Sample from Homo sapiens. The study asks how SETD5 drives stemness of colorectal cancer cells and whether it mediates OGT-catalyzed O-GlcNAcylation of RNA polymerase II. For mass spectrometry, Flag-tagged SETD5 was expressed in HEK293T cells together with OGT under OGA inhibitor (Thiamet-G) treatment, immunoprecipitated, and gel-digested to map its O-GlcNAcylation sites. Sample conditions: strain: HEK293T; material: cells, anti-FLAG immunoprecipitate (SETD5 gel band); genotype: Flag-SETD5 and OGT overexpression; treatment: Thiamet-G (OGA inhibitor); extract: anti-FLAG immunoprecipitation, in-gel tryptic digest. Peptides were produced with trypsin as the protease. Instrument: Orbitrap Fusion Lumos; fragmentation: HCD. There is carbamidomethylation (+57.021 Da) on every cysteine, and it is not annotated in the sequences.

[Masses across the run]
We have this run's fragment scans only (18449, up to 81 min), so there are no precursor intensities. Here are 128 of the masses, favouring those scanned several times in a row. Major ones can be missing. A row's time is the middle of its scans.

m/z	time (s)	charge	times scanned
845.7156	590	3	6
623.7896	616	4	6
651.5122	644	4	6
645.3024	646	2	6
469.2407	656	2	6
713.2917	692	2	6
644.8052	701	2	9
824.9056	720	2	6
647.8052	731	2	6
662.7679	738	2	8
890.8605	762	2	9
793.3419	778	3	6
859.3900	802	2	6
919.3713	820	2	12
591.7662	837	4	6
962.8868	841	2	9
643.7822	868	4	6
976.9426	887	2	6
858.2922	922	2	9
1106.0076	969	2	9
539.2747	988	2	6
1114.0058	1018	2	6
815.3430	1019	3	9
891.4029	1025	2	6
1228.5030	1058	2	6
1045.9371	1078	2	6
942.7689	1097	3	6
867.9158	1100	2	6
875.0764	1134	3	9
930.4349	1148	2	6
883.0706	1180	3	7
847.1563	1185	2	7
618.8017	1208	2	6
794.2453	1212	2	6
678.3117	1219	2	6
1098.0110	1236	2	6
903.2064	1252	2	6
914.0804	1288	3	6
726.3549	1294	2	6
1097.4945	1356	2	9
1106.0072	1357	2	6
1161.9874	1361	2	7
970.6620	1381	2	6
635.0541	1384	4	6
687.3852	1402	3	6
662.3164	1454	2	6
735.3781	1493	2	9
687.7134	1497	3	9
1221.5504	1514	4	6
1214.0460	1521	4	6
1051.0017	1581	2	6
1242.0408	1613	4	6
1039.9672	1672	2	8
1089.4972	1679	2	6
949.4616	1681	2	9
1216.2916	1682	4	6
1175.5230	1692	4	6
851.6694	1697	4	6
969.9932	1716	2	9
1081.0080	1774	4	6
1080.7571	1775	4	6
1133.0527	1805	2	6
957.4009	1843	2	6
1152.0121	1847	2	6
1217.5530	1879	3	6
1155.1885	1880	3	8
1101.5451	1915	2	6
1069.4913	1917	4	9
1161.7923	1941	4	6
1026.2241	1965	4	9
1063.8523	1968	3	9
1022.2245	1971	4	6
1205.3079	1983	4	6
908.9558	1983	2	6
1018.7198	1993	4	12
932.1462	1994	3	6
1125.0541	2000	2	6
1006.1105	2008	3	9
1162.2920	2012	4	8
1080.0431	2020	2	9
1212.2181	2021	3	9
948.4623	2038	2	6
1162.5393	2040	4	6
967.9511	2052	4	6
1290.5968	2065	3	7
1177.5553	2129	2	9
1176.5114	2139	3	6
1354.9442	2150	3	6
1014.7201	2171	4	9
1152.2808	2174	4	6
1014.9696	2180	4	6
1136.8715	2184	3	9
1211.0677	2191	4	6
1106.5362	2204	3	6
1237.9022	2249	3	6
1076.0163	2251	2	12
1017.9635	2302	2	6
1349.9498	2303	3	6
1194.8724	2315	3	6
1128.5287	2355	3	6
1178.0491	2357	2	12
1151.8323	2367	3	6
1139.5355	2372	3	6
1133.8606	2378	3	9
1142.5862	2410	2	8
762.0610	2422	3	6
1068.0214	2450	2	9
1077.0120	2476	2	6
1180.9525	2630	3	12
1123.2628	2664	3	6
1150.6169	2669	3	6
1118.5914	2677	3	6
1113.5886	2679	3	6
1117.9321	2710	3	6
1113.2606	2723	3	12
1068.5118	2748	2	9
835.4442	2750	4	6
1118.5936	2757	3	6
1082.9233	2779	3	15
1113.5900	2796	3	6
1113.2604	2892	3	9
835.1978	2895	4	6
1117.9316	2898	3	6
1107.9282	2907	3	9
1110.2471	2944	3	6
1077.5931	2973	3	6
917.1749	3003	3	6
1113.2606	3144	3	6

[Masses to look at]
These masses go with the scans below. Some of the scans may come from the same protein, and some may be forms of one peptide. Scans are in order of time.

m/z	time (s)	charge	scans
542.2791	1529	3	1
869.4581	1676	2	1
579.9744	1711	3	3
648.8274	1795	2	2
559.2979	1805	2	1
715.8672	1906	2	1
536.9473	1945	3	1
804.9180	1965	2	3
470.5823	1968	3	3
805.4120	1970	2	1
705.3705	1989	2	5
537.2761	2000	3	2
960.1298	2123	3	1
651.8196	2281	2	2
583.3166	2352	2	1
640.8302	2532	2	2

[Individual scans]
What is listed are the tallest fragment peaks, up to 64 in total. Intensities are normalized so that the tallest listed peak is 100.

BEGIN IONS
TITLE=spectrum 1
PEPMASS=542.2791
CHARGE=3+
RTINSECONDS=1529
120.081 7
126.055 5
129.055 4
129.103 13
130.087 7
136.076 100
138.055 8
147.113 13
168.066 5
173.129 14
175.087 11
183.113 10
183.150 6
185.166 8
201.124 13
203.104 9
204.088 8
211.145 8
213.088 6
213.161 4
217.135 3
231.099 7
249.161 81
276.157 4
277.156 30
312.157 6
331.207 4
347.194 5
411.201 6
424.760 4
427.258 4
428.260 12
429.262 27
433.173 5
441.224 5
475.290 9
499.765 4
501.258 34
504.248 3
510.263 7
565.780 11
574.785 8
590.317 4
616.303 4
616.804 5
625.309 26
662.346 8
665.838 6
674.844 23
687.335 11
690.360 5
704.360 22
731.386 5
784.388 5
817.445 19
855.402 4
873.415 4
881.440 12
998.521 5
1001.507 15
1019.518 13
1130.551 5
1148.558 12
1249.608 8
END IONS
Peak labels: 147.11: y1, 276.16: y2, 347.19: y3, 475.29: y4, 590.32: y5, 704.36: y6, 817.45: y7, 1019.52: y8, 510.26: y8(2+), 1148.56: y9, 574.79: y9(2+), 1249.61: y10, 625.31: y10(2+), 674.84: y11(2+), 731.39: y12(2+), 277.16: b2, 129.10: y1-H2O, 130.09: y1-NH3, 687.34: y6-NH3, 1001.51: y8-H2O, 501.26: y8-H2O(2+), 1130.55: y9-H2O, 565.78: y9-H2O(2+), 616.30: y10-H2O(2+), 665.84: y11-H2O(2+), 249.16: a2, 173.13: int(VT-CO), 183.11: int(VT-H2O), 185.17: int(LV-CO), 201.12: int(VT), 203.10: int(TE-CO), 213.09: int(TE-H2O), 213.16: int(LV), 231.10: int(TE), 433.17: int(TEW[Oxidation]), 136.08: imm(Y), 616.80: y10-H2O(2+)+i
Best hit: YLVTEW[Oxidation]LNDKAEK [good]

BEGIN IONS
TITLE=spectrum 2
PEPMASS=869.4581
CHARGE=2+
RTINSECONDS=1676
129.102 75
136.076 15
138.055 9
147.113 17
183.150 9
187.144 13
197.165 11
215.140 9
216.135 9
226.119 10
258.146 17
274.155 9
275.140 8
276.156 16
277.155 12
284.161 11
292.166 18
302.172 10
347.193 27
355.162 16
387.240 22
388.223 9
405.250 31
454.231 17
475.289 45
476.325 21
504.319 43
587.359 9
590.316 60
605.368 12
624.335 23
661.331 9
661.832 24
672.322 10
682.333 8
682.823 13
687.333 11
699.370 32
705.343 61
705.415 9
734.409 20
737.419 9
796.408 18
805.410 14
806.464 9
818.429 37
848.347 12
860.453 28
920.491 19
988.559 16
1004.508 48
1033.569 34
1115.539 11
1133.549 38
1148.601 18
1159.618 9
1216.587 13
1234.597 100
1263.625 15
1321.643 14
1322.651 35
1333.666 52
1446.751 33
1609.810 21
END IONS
Against scan 1, the neutral mass is about 113.09 Da heavier. Recurring here: scan 1's y1, y2, y3, y4 and y5.
Peak labels: 147.11: y1, 276.16: y2, 347.19: y3, 475.29: y4, 590.32: y5, 705.34: y6, 818.43: y7, 1004.51: y8, 1133.55: y9, 1234.60: y10, 1333.67: y11, 1446.75: y12, 1609.81: y13, 805.41: y13(2+), 292.17: b2, 405.25: b3, 504.32: b4, 605.37: b5, 734.41: b6, 920.49: b7, 1033.57: b8, 1148.60: b9, 1263.63: b10, 796.41: b13(2+), 129.10: y1-H2O, 258.15: y2-H2O, 687.33: y6-H2O, 1115.54: y9-H2O, 1216.59: y10-H2O, 274.16: b2-H2O, 275.14: b2-NH3, 387.24: b3-H2O, 388.22: b3-NH3, 587.36: b5-H2O, 476.33: a4, 860.45: parent-H2O(2+), 277.16: int(YL), 136.08: imm(Y)
Best hit: KYLVTEWLN[Deamidated]DKAEK [firm]

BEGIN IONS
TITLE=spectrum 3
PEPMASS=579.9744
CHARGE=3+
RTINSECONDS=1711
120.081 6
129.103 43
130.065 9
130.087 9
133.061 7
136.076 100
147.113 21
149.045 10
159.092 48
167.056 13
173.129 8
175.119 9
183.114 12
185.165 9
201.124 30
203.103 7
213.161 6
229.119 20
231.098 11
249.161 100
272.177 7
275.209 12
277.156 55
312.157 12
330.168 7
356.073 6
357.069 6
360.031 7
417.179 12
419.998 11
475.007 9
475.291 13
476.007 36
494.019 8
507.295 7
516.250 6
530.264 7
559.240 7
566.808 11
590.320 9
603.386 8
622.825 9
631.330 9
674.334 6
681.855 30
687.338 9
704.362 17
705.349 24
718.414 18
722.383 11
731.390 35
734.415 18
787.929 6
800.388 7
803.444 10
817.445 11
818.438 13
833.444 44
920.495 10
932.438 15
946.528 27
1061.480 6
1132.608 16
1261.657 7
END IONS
The same neutral mass and time as scan 2, whose b6, b7, y4, y5, y6 and y7 recur. So this is probably the same peptide, though this scan can't settle it alone.
Peak labels: nothing assigned
Best hit: unknown

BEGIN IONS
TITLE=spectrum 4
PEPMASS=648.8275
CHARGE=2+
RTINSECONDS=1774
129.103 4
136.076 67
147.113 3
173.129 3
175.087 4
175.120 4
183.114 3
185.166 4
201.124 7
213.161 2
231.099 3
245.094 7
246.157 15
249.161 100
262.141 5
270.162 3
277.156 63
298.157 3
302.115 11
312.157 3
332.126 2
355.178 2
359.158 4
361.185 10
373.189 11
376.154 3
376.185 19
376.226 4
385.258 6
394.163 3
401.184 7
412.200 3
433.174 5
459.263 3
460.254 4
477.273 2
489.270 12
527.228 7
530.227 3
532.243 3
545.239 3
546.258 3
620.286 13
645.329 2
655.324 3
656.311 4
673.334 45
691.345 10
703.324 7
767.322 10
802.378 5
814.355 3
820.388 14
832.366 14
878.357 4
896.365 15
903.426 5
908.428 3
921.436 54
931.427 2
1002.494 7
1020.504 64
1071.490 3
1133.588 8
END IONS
Relative to scan 1, this peptide measures about 328.18 Da lighter. Shared peaks include that scan's b2 and y1. Moved by the same mass: scan 1's y5 to 262.14 (y2 here), y6 to 376.19 (y3 here), y7 to 489.27 (y4 here), y8 to 691.35 (y5 here), y9 to 820.39 (y6 here).
Peak labels: 147.11: y1, 262.14: y2, 376.19: y3, 489.27: y4, 691.35: y5, 820.39: y6, 921.44: y7, 1020.50: y8, 1133.59: y9, 277.16: b2, 376.23: b3, 477.27: b4, 129.10: y1-H2O, 359.16: y3-NH3, 673.33: y5-H2O, 802.38: y6-H2O, 903.43: y7-H2O, 1002.49: y8-H2O, 459.26: b4-H2O, 249.16: a2, 173.13: int(VT-CO), 183.11: int(VT-H2O), 185.17: int(LV-CO), 201.12: int(VT), 213.16: int(LV), 231.10: int(TE), 332.13: int(EW[Oxidation]), 433.17: int(TEW[Oxidation]), 532.24: int(VTEW[Oxidation]), 545.24: int(W[Oxidation]LND), 546.26: int(TEW[Oxidation]L), 136.08: imm(Y)
Best hit: YLVTEW[Oxidation]LNDK [good]

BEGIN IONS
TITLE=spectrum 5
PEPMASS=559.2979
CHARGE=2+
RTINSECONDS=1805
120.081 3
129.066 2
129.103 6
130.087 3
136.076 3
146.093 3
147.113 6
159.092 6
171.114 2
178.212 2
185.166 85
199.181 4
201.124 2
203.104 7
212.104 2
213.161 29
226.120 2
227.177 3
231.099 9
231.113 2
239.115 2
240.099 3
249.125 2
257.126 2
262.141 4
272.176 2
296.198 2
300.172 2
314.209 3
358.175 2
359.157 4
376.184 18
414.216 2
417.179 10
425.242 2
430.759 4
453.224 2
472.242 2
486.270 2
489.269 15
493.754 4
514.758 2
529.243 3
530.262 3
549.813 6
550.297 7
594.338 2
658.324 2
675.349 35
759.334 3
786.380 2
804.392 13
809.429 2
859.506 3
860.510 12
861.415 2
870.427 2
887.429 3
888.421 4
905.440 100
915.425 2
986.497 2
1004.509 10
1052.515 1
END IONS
Against scan 4, the neutral mass is about 179.06 Da lighter. Shared peaks include that scan's y1, y2, y3 and y4.
Peak labels: 147.11: y1, 262.14: y2, 376.18: y3, 489.27: y4, 675.35: y5, 804.39: y6, 905.44: y7, 453.22: y7(2+), 1004.51: y8, 213.16: b2, 314.21: b3, 129.10: y1-H2O, 130.09: y1-NH3, 358.18: y3-H2O, 359.16: y3-NH3, 472.24: y4-NH3, 658.32: y5-NH3, 786.38: y6-H2O, 887.43: y7-H2O, 888.42: y7-NH3, 986.50: y8-H2O, 493.75: y8-H2O(2+), 296.20: b3-H2O, 425.24: b4-H2O, 185.17: a2, 550.30: parent-H2O(2+), 201.12: int(VT), 203.10: int(TE-CO), 231.10: int(TE), 272.18: int(WL-CO), 300.17: int(WL), 414.22: int(WLN), 417.18: int(TEW), 529.24: int(WLND), 530.26: int(TEWL), 159.09: imm(W)
Best hit: LVTEWLNDK [firm]

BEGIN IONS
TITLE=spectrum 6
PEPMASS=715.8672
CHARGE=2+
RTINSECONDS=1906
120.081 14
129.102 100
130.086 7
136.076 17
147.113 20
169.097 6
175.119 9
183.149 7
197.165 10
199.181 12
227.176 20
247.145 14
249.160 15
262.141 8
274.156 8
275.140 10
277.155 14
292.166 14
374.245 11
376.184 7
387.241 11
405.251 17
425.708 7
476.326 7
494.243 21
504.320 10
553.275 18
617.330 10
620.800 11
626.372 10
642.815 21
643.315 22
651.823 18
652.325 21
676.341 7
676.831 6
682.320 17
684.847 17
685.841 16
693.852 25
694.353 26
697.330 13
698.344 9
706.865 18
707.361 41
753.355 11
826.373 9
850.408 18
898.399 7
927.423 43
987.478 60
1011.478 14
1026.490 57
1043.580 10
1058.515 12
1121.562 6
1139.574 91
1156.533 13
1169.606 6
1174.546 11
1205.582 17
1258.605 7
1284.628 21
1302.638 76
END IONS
Relative to scan 5, the neutral mass is about 313.14 Da heavier. Recurring here: that scan's y1, y2 and y3.
Peak labels: 147.11: y1, 262.14: y2, 376.18: y3, 826.37: y6, 927.42: y7, 1026.49: y8, 1139.57: y9, 1302.64: y10, 651.82: y10(2+), 292.17: b2, 405.25: b3, 504.32: b4, 1169.61: b9, 1284.63: b10, 642.82: b10(2+), 129.10: y1-H2O, 130.09: y1-NH3, 1121.56: y9-H2O, 643.32: y10-NH3(2+), 274.16: b2-H2O, 275.14: b2-NH3, 387.24: b3-H2O, 476.33: a4, 706.87: parent-H2O(2+), 707.36: parent-NH3(2+), 249.16: int(YL-CO), 277.16: int(YL), 136.08: imm(Y), 652.33: y10(2+)+i
Best hit: KYLVTEWLNDK plus a sodium ion in place of a proton (+21.982 Da), site not determined [good]

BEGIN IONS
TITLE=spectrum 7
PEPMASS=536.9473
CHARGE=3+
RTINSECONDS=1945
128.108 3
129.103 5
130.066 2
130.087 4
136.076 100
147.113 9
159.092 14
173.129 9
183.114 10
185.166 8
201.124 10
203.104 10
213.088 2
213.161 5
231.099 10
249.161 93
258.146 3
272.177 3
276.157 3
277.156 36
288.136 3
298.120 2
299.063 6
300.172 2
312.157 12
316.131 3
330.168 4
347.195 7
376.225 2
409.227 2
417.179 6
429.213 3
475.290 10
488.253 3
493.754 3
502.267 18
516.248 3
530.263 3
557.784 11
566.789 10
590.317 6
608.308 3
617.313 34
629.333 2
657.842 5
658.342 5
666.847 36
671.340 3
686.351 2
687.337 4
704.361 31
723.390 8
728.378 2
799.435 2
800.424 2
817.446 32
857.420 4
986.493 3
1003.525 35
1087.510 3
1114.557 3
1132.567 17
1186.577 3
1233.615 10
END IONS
Against scan 1, this peptide measures about 16.00 Da lighter. Recurring here: scan 1's b2, y1, y2, y3, y4, y5, y6 and y7. Moved by the same mass, divided by the ion's charge: scan 1's y8 to 1003.53, y8(2+) to 502.27, y9 to 1132.57, y9(2+) to 566.79, y10 to 1233.62.
Peak labels: 147.11: y1, 276.16: y2, 347.20: y3, 475.29: y4, 590.32: y5, 704.36: y6, 817.45: y7, 409.23: y7(2+), 1003.53: y8, 502.27: y8(2+), 1132.57: y9, 566.79: y9(2+), 1233.62: y10, 617.31: y10(2+), 666.85: y11(2+), 723.39: y12(2+), 277.16: b2, 376.23: b3, 129.10: y1-H2O, 130.09: y1-NH3, 258.15: y2-H2O, 330.17: y3-NH3, 686.35: y6-H2O, 687.34: y6-NH3, 799.44: y7-H2O, 800.42: y7-NH3, 986.49: y8-NH3, 493.75: y8-NH3(2+), 1114.56: y9-H2O, 557.78: y9-H2O(2+), 608.31: y10-H2O(2+), 657.84: y11-H2O(2+), 658.34: b11-H2O(2+), 249.16: a2, 173.13: int(VT-CO), 183.11: int(VT-H2O), 185.17: int(LV-CO), 201.12: int(VT), 203.10: int(TE-CO), 213.09: int(TE-H2O), 213.16: int(LV), 231.10: int(TE), 272.18: int(WL-CO), 288.14: int(EW-CO), 298.12: int(EW-H2O), 300.17: int(WL), 316.13: int(EW), 417.18: int(TEW), 429.21: int(EWL), 516.25: int(VTEW), 530.26: int(TEWL), 136.08: imm(Y), 159.09: imm(W)
Best hit: YLVTEWLNDKAEK [firm]

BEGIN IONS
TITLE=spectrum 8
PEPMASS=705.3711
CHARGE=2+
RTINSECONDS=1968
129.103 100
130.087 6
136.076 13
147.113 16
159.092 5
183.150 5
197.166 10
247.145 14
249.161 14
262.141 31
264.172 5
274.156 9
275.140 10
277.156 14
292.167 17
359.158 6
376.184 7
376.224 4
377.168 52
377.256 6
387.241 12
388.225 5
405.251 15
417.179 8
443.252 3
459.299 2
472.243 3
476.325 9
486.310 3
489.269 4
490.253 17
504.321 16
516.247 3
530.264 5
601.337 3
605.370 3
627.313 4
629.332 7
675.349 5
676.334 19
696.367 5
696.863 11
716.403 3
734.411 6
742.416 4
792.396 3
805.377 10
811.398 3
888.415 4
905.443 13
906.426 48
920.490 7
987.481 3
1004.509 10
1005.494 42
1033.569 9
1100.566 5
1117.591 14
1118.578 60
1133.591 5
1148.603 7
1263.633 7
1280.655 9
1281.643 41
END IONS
Relative to scan 2, this peptide measures about 328.17 Da lighter. Recurring here: scan 2's b4, b5, b6, b7, b8, b9, b10 and y1. Shifted by that mass: scan 2's y5 to 262.14 (y2 here), y6 to 377.17 (y3 here), y7 to 490.25 (y4 here), y8 to 676.33 (y5 here), y9 to 805.38 (y6 here).
Peak labels: 147.11: y1, 262.14: y2, 377.17: y3, 490.25: y4, 676.33: y5, 805.38: y6, 906.43: y7, 1005.49: y8, 1118.58: y9, 1281.64: y10, 292.17: b2, 405.25: b3, 504.32: b4, 605.37: b5, 734.41: b6, 920.49: b7, 1033.57: b8, 1148.60: b9, 1263.63: b10, 129.10: y1-H2O, 130.09: y1-NH3, 359.16: y3-H2O, 472.24: y4-H2O, 888.42: y7-H2O, 987.48: y8-H2O, 1100.57: y9-H2O, 274.16: b2-H2O, 275.14: b2-NH3, 387.24: b3-H2O, 388.23: b3-NH3, 486.31: b4-H2O, 716.40: b6-H2O, 264.17: a2, 377.26: a3, 476.33: a4, 696.37: parent-H2O(2+), 696.86: parent-NH3(2+), 249.16: int(YL-CO), 277.16: int(YL), 376.22: int(YLV), 417.18: int(TEW), 443.25: int(LVTE), 516.25: int(VTEW), 530.26: int(TEWL), 136.08: imm(Y), 159.09: imm(W)
Best hit: KYLVTEWLN[Deamidated]DK [firm]

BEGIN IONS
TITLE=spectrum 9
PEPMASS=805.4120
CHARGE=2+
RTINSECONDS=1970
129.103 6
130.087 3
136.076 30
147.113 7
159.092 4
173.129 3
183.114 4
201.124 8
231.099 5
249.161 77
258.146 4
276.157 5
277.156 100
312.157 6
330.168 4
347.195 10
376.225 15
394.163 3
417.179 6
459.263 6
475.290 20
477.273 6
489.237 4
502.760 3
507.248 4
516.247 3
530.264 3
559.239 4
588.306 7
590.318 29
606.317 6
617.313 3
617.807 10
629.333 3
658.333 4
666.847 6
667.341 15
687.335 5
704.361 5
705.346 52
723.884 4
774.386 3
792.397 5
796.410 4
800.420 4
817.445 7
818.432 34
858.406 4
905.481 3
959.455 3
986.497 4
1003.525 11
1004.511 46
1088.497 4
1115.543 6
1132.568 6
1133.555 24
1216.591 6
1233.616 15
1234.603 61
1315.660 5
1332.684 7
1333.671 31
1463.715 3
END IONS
Against scan 7, this peptide measures about 0.99 Da heavier. Shared peaks include scan 7's b2, b3, y1, y2, y3, y4 and y5. Moved by the same mass, divided by the ion's charge: scan 7's y6 to 705.35, y7 to 818.43, y8 to 1004.51, y8(2+) to 502.76, y9 to 1133.56.
Peak labels: 147.11: y1, 276.16: y2, 347.20: y3, 475.29: y4, 590.32: y5, 705.35: y6, 818.43: y7, 1004.51: y8, 502.76: y8(2+), 1133.56: y9, 1234.60: y10, 617.81: y10(2+), 1333.67: y11, 667.34: y11(2+), 723.88: y12(2+), 277.16: b2, 376.23: b3, 477.27: b4, 606.32: b5, 792.40: b6, 905.48: b7, 1463.72: b12, 129.10: y1-H2O, 130.09: y1-NH3, 258.15: y2-H2O, 330.17: y3-NH3, 687.34: y6-H2O, 800.42: y7-H2O, 986.50: y8-H2O, 1115.54: y9-H2O, 1216.59: y10-H2O, 1315.66: y11-H2O, 658.33: y11-H2O(2+), 459.26: b4-H2O, 588.31: b5-H2O, 774.39: b6-H2O, 249.16: a2, 796.41: parent-H2O(2+), 173.13: int(VT-CO), 183.11: int(VT-H2O), 201.12: int(VT), 231.10: int(TE), 417.18: int(TEW), 516.25: int(VTEW), 530.26: int(TEWL), 136.08: imm(Y), 159.09: imm(W)
Best hit: YLVTEWLN[Deamidated]DKAEK [firm]

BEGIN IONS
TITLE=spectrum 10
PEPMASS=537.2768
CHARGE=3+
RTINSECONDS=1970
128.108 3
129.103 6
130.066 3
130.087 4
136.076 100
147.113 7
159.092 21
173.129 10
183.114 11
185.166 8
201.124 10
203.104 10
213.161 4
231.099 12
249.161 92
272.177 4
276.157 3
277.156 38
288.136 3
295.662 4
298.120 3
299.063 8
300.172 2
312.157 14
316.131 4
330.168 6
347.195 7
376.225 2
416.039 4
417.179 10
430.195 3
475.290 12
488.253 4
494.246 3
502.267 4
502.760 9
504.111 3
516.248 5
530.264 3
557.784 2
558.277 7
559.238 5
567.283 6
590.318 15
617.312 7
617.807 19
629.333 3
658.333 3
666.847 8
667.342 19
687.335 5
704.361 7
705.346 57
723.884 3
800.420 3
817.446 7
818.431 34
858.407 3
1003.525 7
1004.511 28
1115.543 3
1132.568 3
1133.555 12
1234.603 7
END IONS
The same neutral mass as scan 9, in a different charge state and at about the same time. Shared peaks include scan 9's y7, y8, y8(2+), y9, y10, y10(2+), y11(2+) and y12(2+).
Peak labels: 147.11: y1, 276.16: y2, 347.20: y3, 475.29: y4, 590.32: y5, 295.66: y5(2+), 705.35: y6, 818.43: y7, 1004.51: y8, 502.76: y8(2+), 1133.56: y9, 567.28: y9(2+), 1234.60: y10, 617.81: y10(2+), 667.34: y11(2+), 723.88: y12(2+), 277.16: b2, 376.23: b3, 129.10: y1-H2O, 130.09: y1-NH3, 330.17: y3-NH3, 687.34: y6-H2O, 800.42: y7-H2O, 494.25: y8-NH3(2+), 1115.54: y9-H2O, 558.28: y9-H2O(2+), 658.33: y11-H2O(2+), 249.16: a2, 173.13: int(VT-CO), 183.11: int(VT-H2O), 185.17: int(LV-CO), 201.12: int(VT), 203.10: int(TE-CO), 213.16: int(LV), 231.10: int(TE), 272.18: int(WL-CO), 288.14: int(EW-CO), 298.12: int(EW-H2O), 300.17: int(WL), 316.13: int(EW), 417.18: int(TEW), 430.20: int(N[Deamidated]DKA), 516.25: int(VTEW), 530.26: int(TEWL), 136.08: imm(Y), 159.09: imm(W)
Best hit: YLVTEWLN[Deamidated]DKAEK [firm]

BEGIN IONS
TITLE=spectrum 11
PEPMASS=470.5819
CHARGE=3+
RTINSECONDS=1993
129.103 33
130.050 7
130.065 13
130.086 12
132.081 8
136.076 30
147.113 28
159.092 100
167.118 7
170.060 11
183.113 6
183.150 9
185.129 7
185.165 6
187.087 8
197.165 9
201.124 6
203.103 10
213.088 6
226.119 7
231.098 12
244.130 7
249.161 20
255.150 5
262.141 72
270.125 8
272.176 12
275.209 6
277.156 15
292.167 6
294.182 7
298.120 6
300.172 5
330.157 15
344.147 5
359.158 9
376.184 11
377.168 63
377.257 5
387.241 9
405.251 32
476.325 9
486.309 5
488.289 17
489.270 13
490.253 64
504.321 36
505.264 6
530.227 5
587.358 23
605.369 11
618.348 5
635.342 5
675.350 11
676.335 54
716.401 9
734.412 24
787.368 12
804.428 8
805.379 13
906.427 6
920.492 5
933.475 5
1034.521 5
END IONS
The same neutral mass as scan 8, in a different charge state and at about the same time. Shared peaks include that scan's b7, y1, y2, y3, y4, y5, y6 and y7.
Peak labels: 147.11: y1, 262.14: y2, 377.17: y3, 490.25: y4, 676.34: y5, 805.38: y6, 906.43: y7, 292.17: b2, 405.25: b3, 504.32: b4, 605.37: b5, 734.41: b6, 920.49: b7, 129.10: y1-H2O, 130.09: y1-NH3, 244.13: y2-H2O, 359.16: y3-H2O, 330.16: y5-NH3(2+), 787.37: y6-H2O, 387.24: b3-H2O, 486.31: b4-H2O, 587.36: b5-H2O, 294.18: b5-H2O(2+), 716.40: b6-H2O, 377.26: a3, 476.33: a4, 183.11: int(VT-H2O), 201.12: int(VT), 203.10: int(TE-CO), 213.09: int(TE-H2O), 231.10: int(TE), 249.16: int(YL-CO), 272.18: int(WL-CO), 277.16: int(YL), 300.17: int(WL), 344.15: int(LN[Deamidated]D), 530.23: int(WLN[Deamidated]D), 136.08: imm(Y), 159.09: imm(W)
Best hit: KYLVTEWLN[Deamidated]DK [firm]

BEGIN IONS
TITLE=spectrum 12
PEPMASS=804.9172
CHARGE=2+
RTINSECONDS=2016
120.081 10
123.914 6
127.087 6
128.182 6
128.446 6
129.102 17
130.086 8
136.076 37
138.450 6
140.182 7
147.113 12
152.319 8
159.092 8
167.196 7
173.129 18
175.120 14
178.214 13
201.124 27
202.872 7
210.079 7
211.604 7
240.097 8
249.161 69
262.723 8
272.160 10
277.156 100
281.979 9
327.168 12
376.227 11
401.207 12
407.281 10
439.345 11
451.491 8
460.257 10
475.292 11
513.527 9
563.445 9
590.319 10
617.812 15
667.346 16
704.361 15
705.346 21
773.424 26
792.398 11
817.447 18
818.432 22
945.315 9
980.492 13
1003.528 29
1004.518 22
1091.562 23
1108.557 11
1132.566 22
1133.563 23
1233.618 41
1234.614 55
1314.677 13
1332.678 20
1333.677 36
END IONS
Same neutral mass as scan 7, in a different charge state. The peaks in common include that scan's y1, y4, y5, y6, y7, y8, y9 and y10.
Peak labels: 147.11: y1, 475.29: y4, 590.32: y5, 704.36: y6, 817.45: y7, 1003.53: y8, 1132.57: y9, 1233.62: y10, 1332.68: y11, 277.16: b2, 376.23: b3, 792.40: b6, 1333.68: b11, 667.35: b11(2+), 129.10: y1-H2O, 130.09: y1-NH3, 1314.68: y11-H2O, 249.16: a2, 173.13: int(VT-CO), 201.12: int(VT), 136.08: imm(Y), 159.09: imm(W), 1133.56: y9+i, 1234.61: y10+i
Best hit: YLVTEWLNDKAEK [firm]

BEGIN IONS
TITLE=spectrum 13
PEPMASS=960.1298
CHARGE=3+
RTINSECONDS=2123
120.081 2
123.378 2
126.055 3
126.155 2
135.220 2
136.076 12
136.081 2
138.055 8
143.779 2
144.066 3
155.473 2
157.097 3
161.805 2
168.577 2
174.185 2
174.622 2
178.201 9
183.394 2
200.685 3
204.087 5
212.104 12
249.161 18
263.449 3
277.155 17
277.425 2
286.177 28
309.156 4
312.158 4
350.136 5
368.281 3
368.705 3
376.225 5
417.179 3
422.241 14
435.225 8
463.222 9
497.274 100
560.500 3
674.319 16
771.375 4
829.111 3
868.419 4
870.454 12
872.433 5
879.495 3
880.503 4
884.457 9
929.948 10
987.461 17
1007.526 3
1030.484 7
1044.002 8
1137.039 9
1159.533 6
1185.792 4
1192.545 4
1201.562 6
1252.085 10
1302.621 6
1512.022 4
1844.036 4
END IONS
Compared with scan 9, the neutral mass is about 1268.56 Da heavier. The peaks in common include that scan's b2 and b3. Moved by the same mass, divided by the ion's charge: scan 9's y8(2+) to 1137.04 (y18(2+) here), y10(2+) to 1252.09 (y20(2+) here).
Peak labels: 870.45: y7, 1030.48: y8, 1159.53: y9, 872.43: y14(2+), 929.95: y15(2+), 987.46: y16(2+), 1044.00: y17(2+), 1137.04: y18(2+), 1201.56: y19(2+), 1252.09: y20(2+), 277.16: b2, 376.23: b3, 249.16: a2, 417.18: int(TEW), 136.08: imm(Y)
Best hit: YLVTEWLN[Deamidated]DKAEKQECPVECPLR [firm]

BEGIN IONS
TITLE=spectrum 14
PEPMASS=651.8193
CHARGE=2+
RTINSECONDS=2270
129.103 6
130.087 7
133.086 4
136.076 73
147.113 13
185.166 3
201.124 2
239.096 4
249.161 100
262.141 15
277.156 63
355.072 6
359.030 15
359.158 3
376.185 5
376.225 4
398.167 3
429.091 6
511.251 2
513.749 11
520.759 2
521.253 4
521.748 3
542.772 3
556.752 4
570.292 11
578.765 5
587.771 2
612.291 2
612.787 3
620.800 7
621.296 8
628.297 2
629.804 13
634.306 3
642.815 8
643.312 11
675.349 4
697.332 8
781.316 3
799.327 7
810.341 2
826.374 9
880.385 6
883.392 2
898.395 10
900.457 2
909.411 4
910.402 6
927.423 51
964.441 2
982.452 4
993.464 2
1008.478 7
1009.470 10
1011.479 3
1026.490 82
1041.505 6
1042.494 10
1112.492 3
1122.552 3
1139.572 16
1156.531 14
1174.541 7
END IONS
Against scan 6, this peptide measures about 128.10 Da lighter. The peaks in common include that scan's y1, y2, y3, y6, y7, y8 and y9. Shifted by that mass: that scan's b3 to 277.16 (b2 here), b4 to 376.23 (b3 here), b9 to 1041.51 (b8 here), b10 to 1156.53 (b9 here).
Peak labels: 147.11: y1, 262.14: y2, 376.19: y3, 675.35: y5, 826.37: y6, 927.42: y7, 1026.49: y8, 513.75: y8(2+), 1139.57: y9, 570.29: y9(2+), 277.16: b2, 376.23: b3, 628.30: b5, 1041.51: b8, 1156.53: b9, 129.10: y1-H2O, 130.09: y1-NH3, 359.16: y3-NH3, 909.41: y7-H2O, 910.40: y7-NH3, 1008.48: y8-H2O, 1009.47: y8-NH3, 1122.55: y9-NH3, 249.16: a2, 642.82: parent-H2O(2+), 643.31: parent-NH3(2+), 201.12: int(VT), 136.08: imm(Y)
Best hit: YLVTEWLNDK with a sodium ion in place of a proton (+21.982 Da) (unlocalised) [good]

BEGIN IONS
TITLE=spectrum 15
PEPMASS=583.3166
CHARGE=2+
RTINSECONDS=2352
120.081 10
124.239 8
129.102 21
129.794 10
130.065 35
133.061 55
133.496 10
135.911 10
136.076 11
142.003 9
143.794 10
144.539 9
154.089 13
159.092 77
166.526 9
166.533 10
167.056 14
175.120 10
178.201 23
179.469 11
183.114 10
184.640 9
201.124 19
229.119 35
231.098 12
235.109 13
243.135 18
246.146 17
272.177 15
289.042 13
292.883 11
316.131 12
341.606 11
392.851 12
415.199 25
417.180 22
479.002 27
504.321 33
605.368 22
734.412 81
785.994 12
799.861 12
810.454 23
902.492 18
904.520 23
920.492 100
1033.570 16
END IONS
Compared with scan 11, this peptide measures about 244.11 Da lighter. Recurring here: scan 11's b4, b5, b6 and b7. Shifted by that mass: scan 11's y3 to 133.06 (y1 here), y4 to 246.15 (y2 here).
Peak labels: 133.06: y1, 246.15: y2, 504.32: b4, 605.37: b5, 734.41: b6, 920.49: b7, 1033.57: b8, 229.12: y2-NH3, 415.20: y3-NH3, 183.11: int(VT-H2O), 201.12: int(VT), 231.10: int(TE), 316.13: int(EW), 417.18: int(TEW), 136.08: imm(Y), 159.09: imm(W)
Best hit: KYLVTEWLN [firm]

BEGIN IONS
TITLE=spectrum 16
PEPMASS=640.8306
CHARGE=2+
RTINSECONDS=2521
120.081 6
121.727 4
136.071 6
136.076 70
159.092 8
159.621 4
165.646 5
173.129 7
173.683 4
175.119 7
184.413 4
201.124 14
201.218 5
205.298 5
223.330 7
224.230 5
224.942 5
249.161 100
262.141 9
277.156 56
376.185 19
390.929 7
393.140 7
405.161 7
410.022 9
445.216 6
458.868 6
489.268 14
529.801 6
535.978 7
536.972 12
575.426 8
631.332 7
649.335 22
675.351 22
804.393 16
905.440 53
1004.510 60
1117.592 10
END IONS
Compared with scan 4, this peptide measures about 15.99 Da lighter. The peaks in common include scan 4's b2, y2, y3 and y4. Shifted by that mass: scan 4's y5 to 675.35, y6 to 804.39, y7 to 905.44, y8 to 1004.51, y9 to 1117.59.
Peak labels: 262.14: y2, 376.19: y3, 489.27: y4, 675.35: y5, 804.39: y6, 905.44: y7, 1004.51: y8, 1117.59: y9, 277.16: b2, 249.16: a2, 173.13: int(VT-CO), 201.12: int(VT), 136.08: imm(Y), 159.09: imm(W)
Best hit: YLVTEWLNDK [firm]

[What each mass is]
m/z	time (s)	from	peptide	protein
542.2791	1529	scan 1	YLVTEW[Oxidation]LNDKAEK	SETD5
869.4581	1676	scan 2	KYLVTEWLN[Deamidated]DKAEK	SETD5
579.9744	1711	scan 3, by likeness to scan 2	KYLVTEWLN[Deamidated]DKAEK	SETD5
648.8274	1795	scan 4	YLVTEW[Oxidation]LNDK	SETD5
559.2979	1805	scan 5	LVTEWLNDK	SETD5
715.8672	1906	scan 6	KYLVTEWLNDK, carrying a sodium ion in place of a proton (+21.982 Da) at an undetermined site	SETD5
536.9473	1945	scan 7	YLVTEWLNDKAEK	SETD5
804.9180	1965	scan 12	YLVTEWLNDKAEK	SETD5
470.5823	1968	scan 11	KYLVTEWLN[Deamidated]DK	SETD5
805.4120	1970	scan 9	YLVTEWLN[Deamidated]DKAEK	SETD5
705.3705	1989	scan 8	KYLVTEWLN[Deamidated]DK	SETD5
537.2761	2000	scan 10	YLVTEWLN[Deamidated]DKAEK	SETD5
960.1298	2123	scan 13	YLVTEWLN[Deamidated]DKAEKQECPVECPLR	SETD5
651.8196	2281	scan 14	YLVTEWLNDK, carrying a sodium ion in place of a proton (+21.982 Da) at an undetermined site	SETD5
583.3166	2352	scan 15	KYLVTEWLN	SETD5
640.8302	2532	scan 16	YLVTEWLNDK	SETD5

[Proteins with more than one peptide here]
- Scans 1, 2, 4, 5, 6, 7, 8, 9, 10, 11, 12, 13, 14, 15 and 16: 7 peptides of Histone-lysine N-methyltransferase SETD5 (SETD5, Q9C0A6). These scans cover residues 701-724 of its 1442 residues.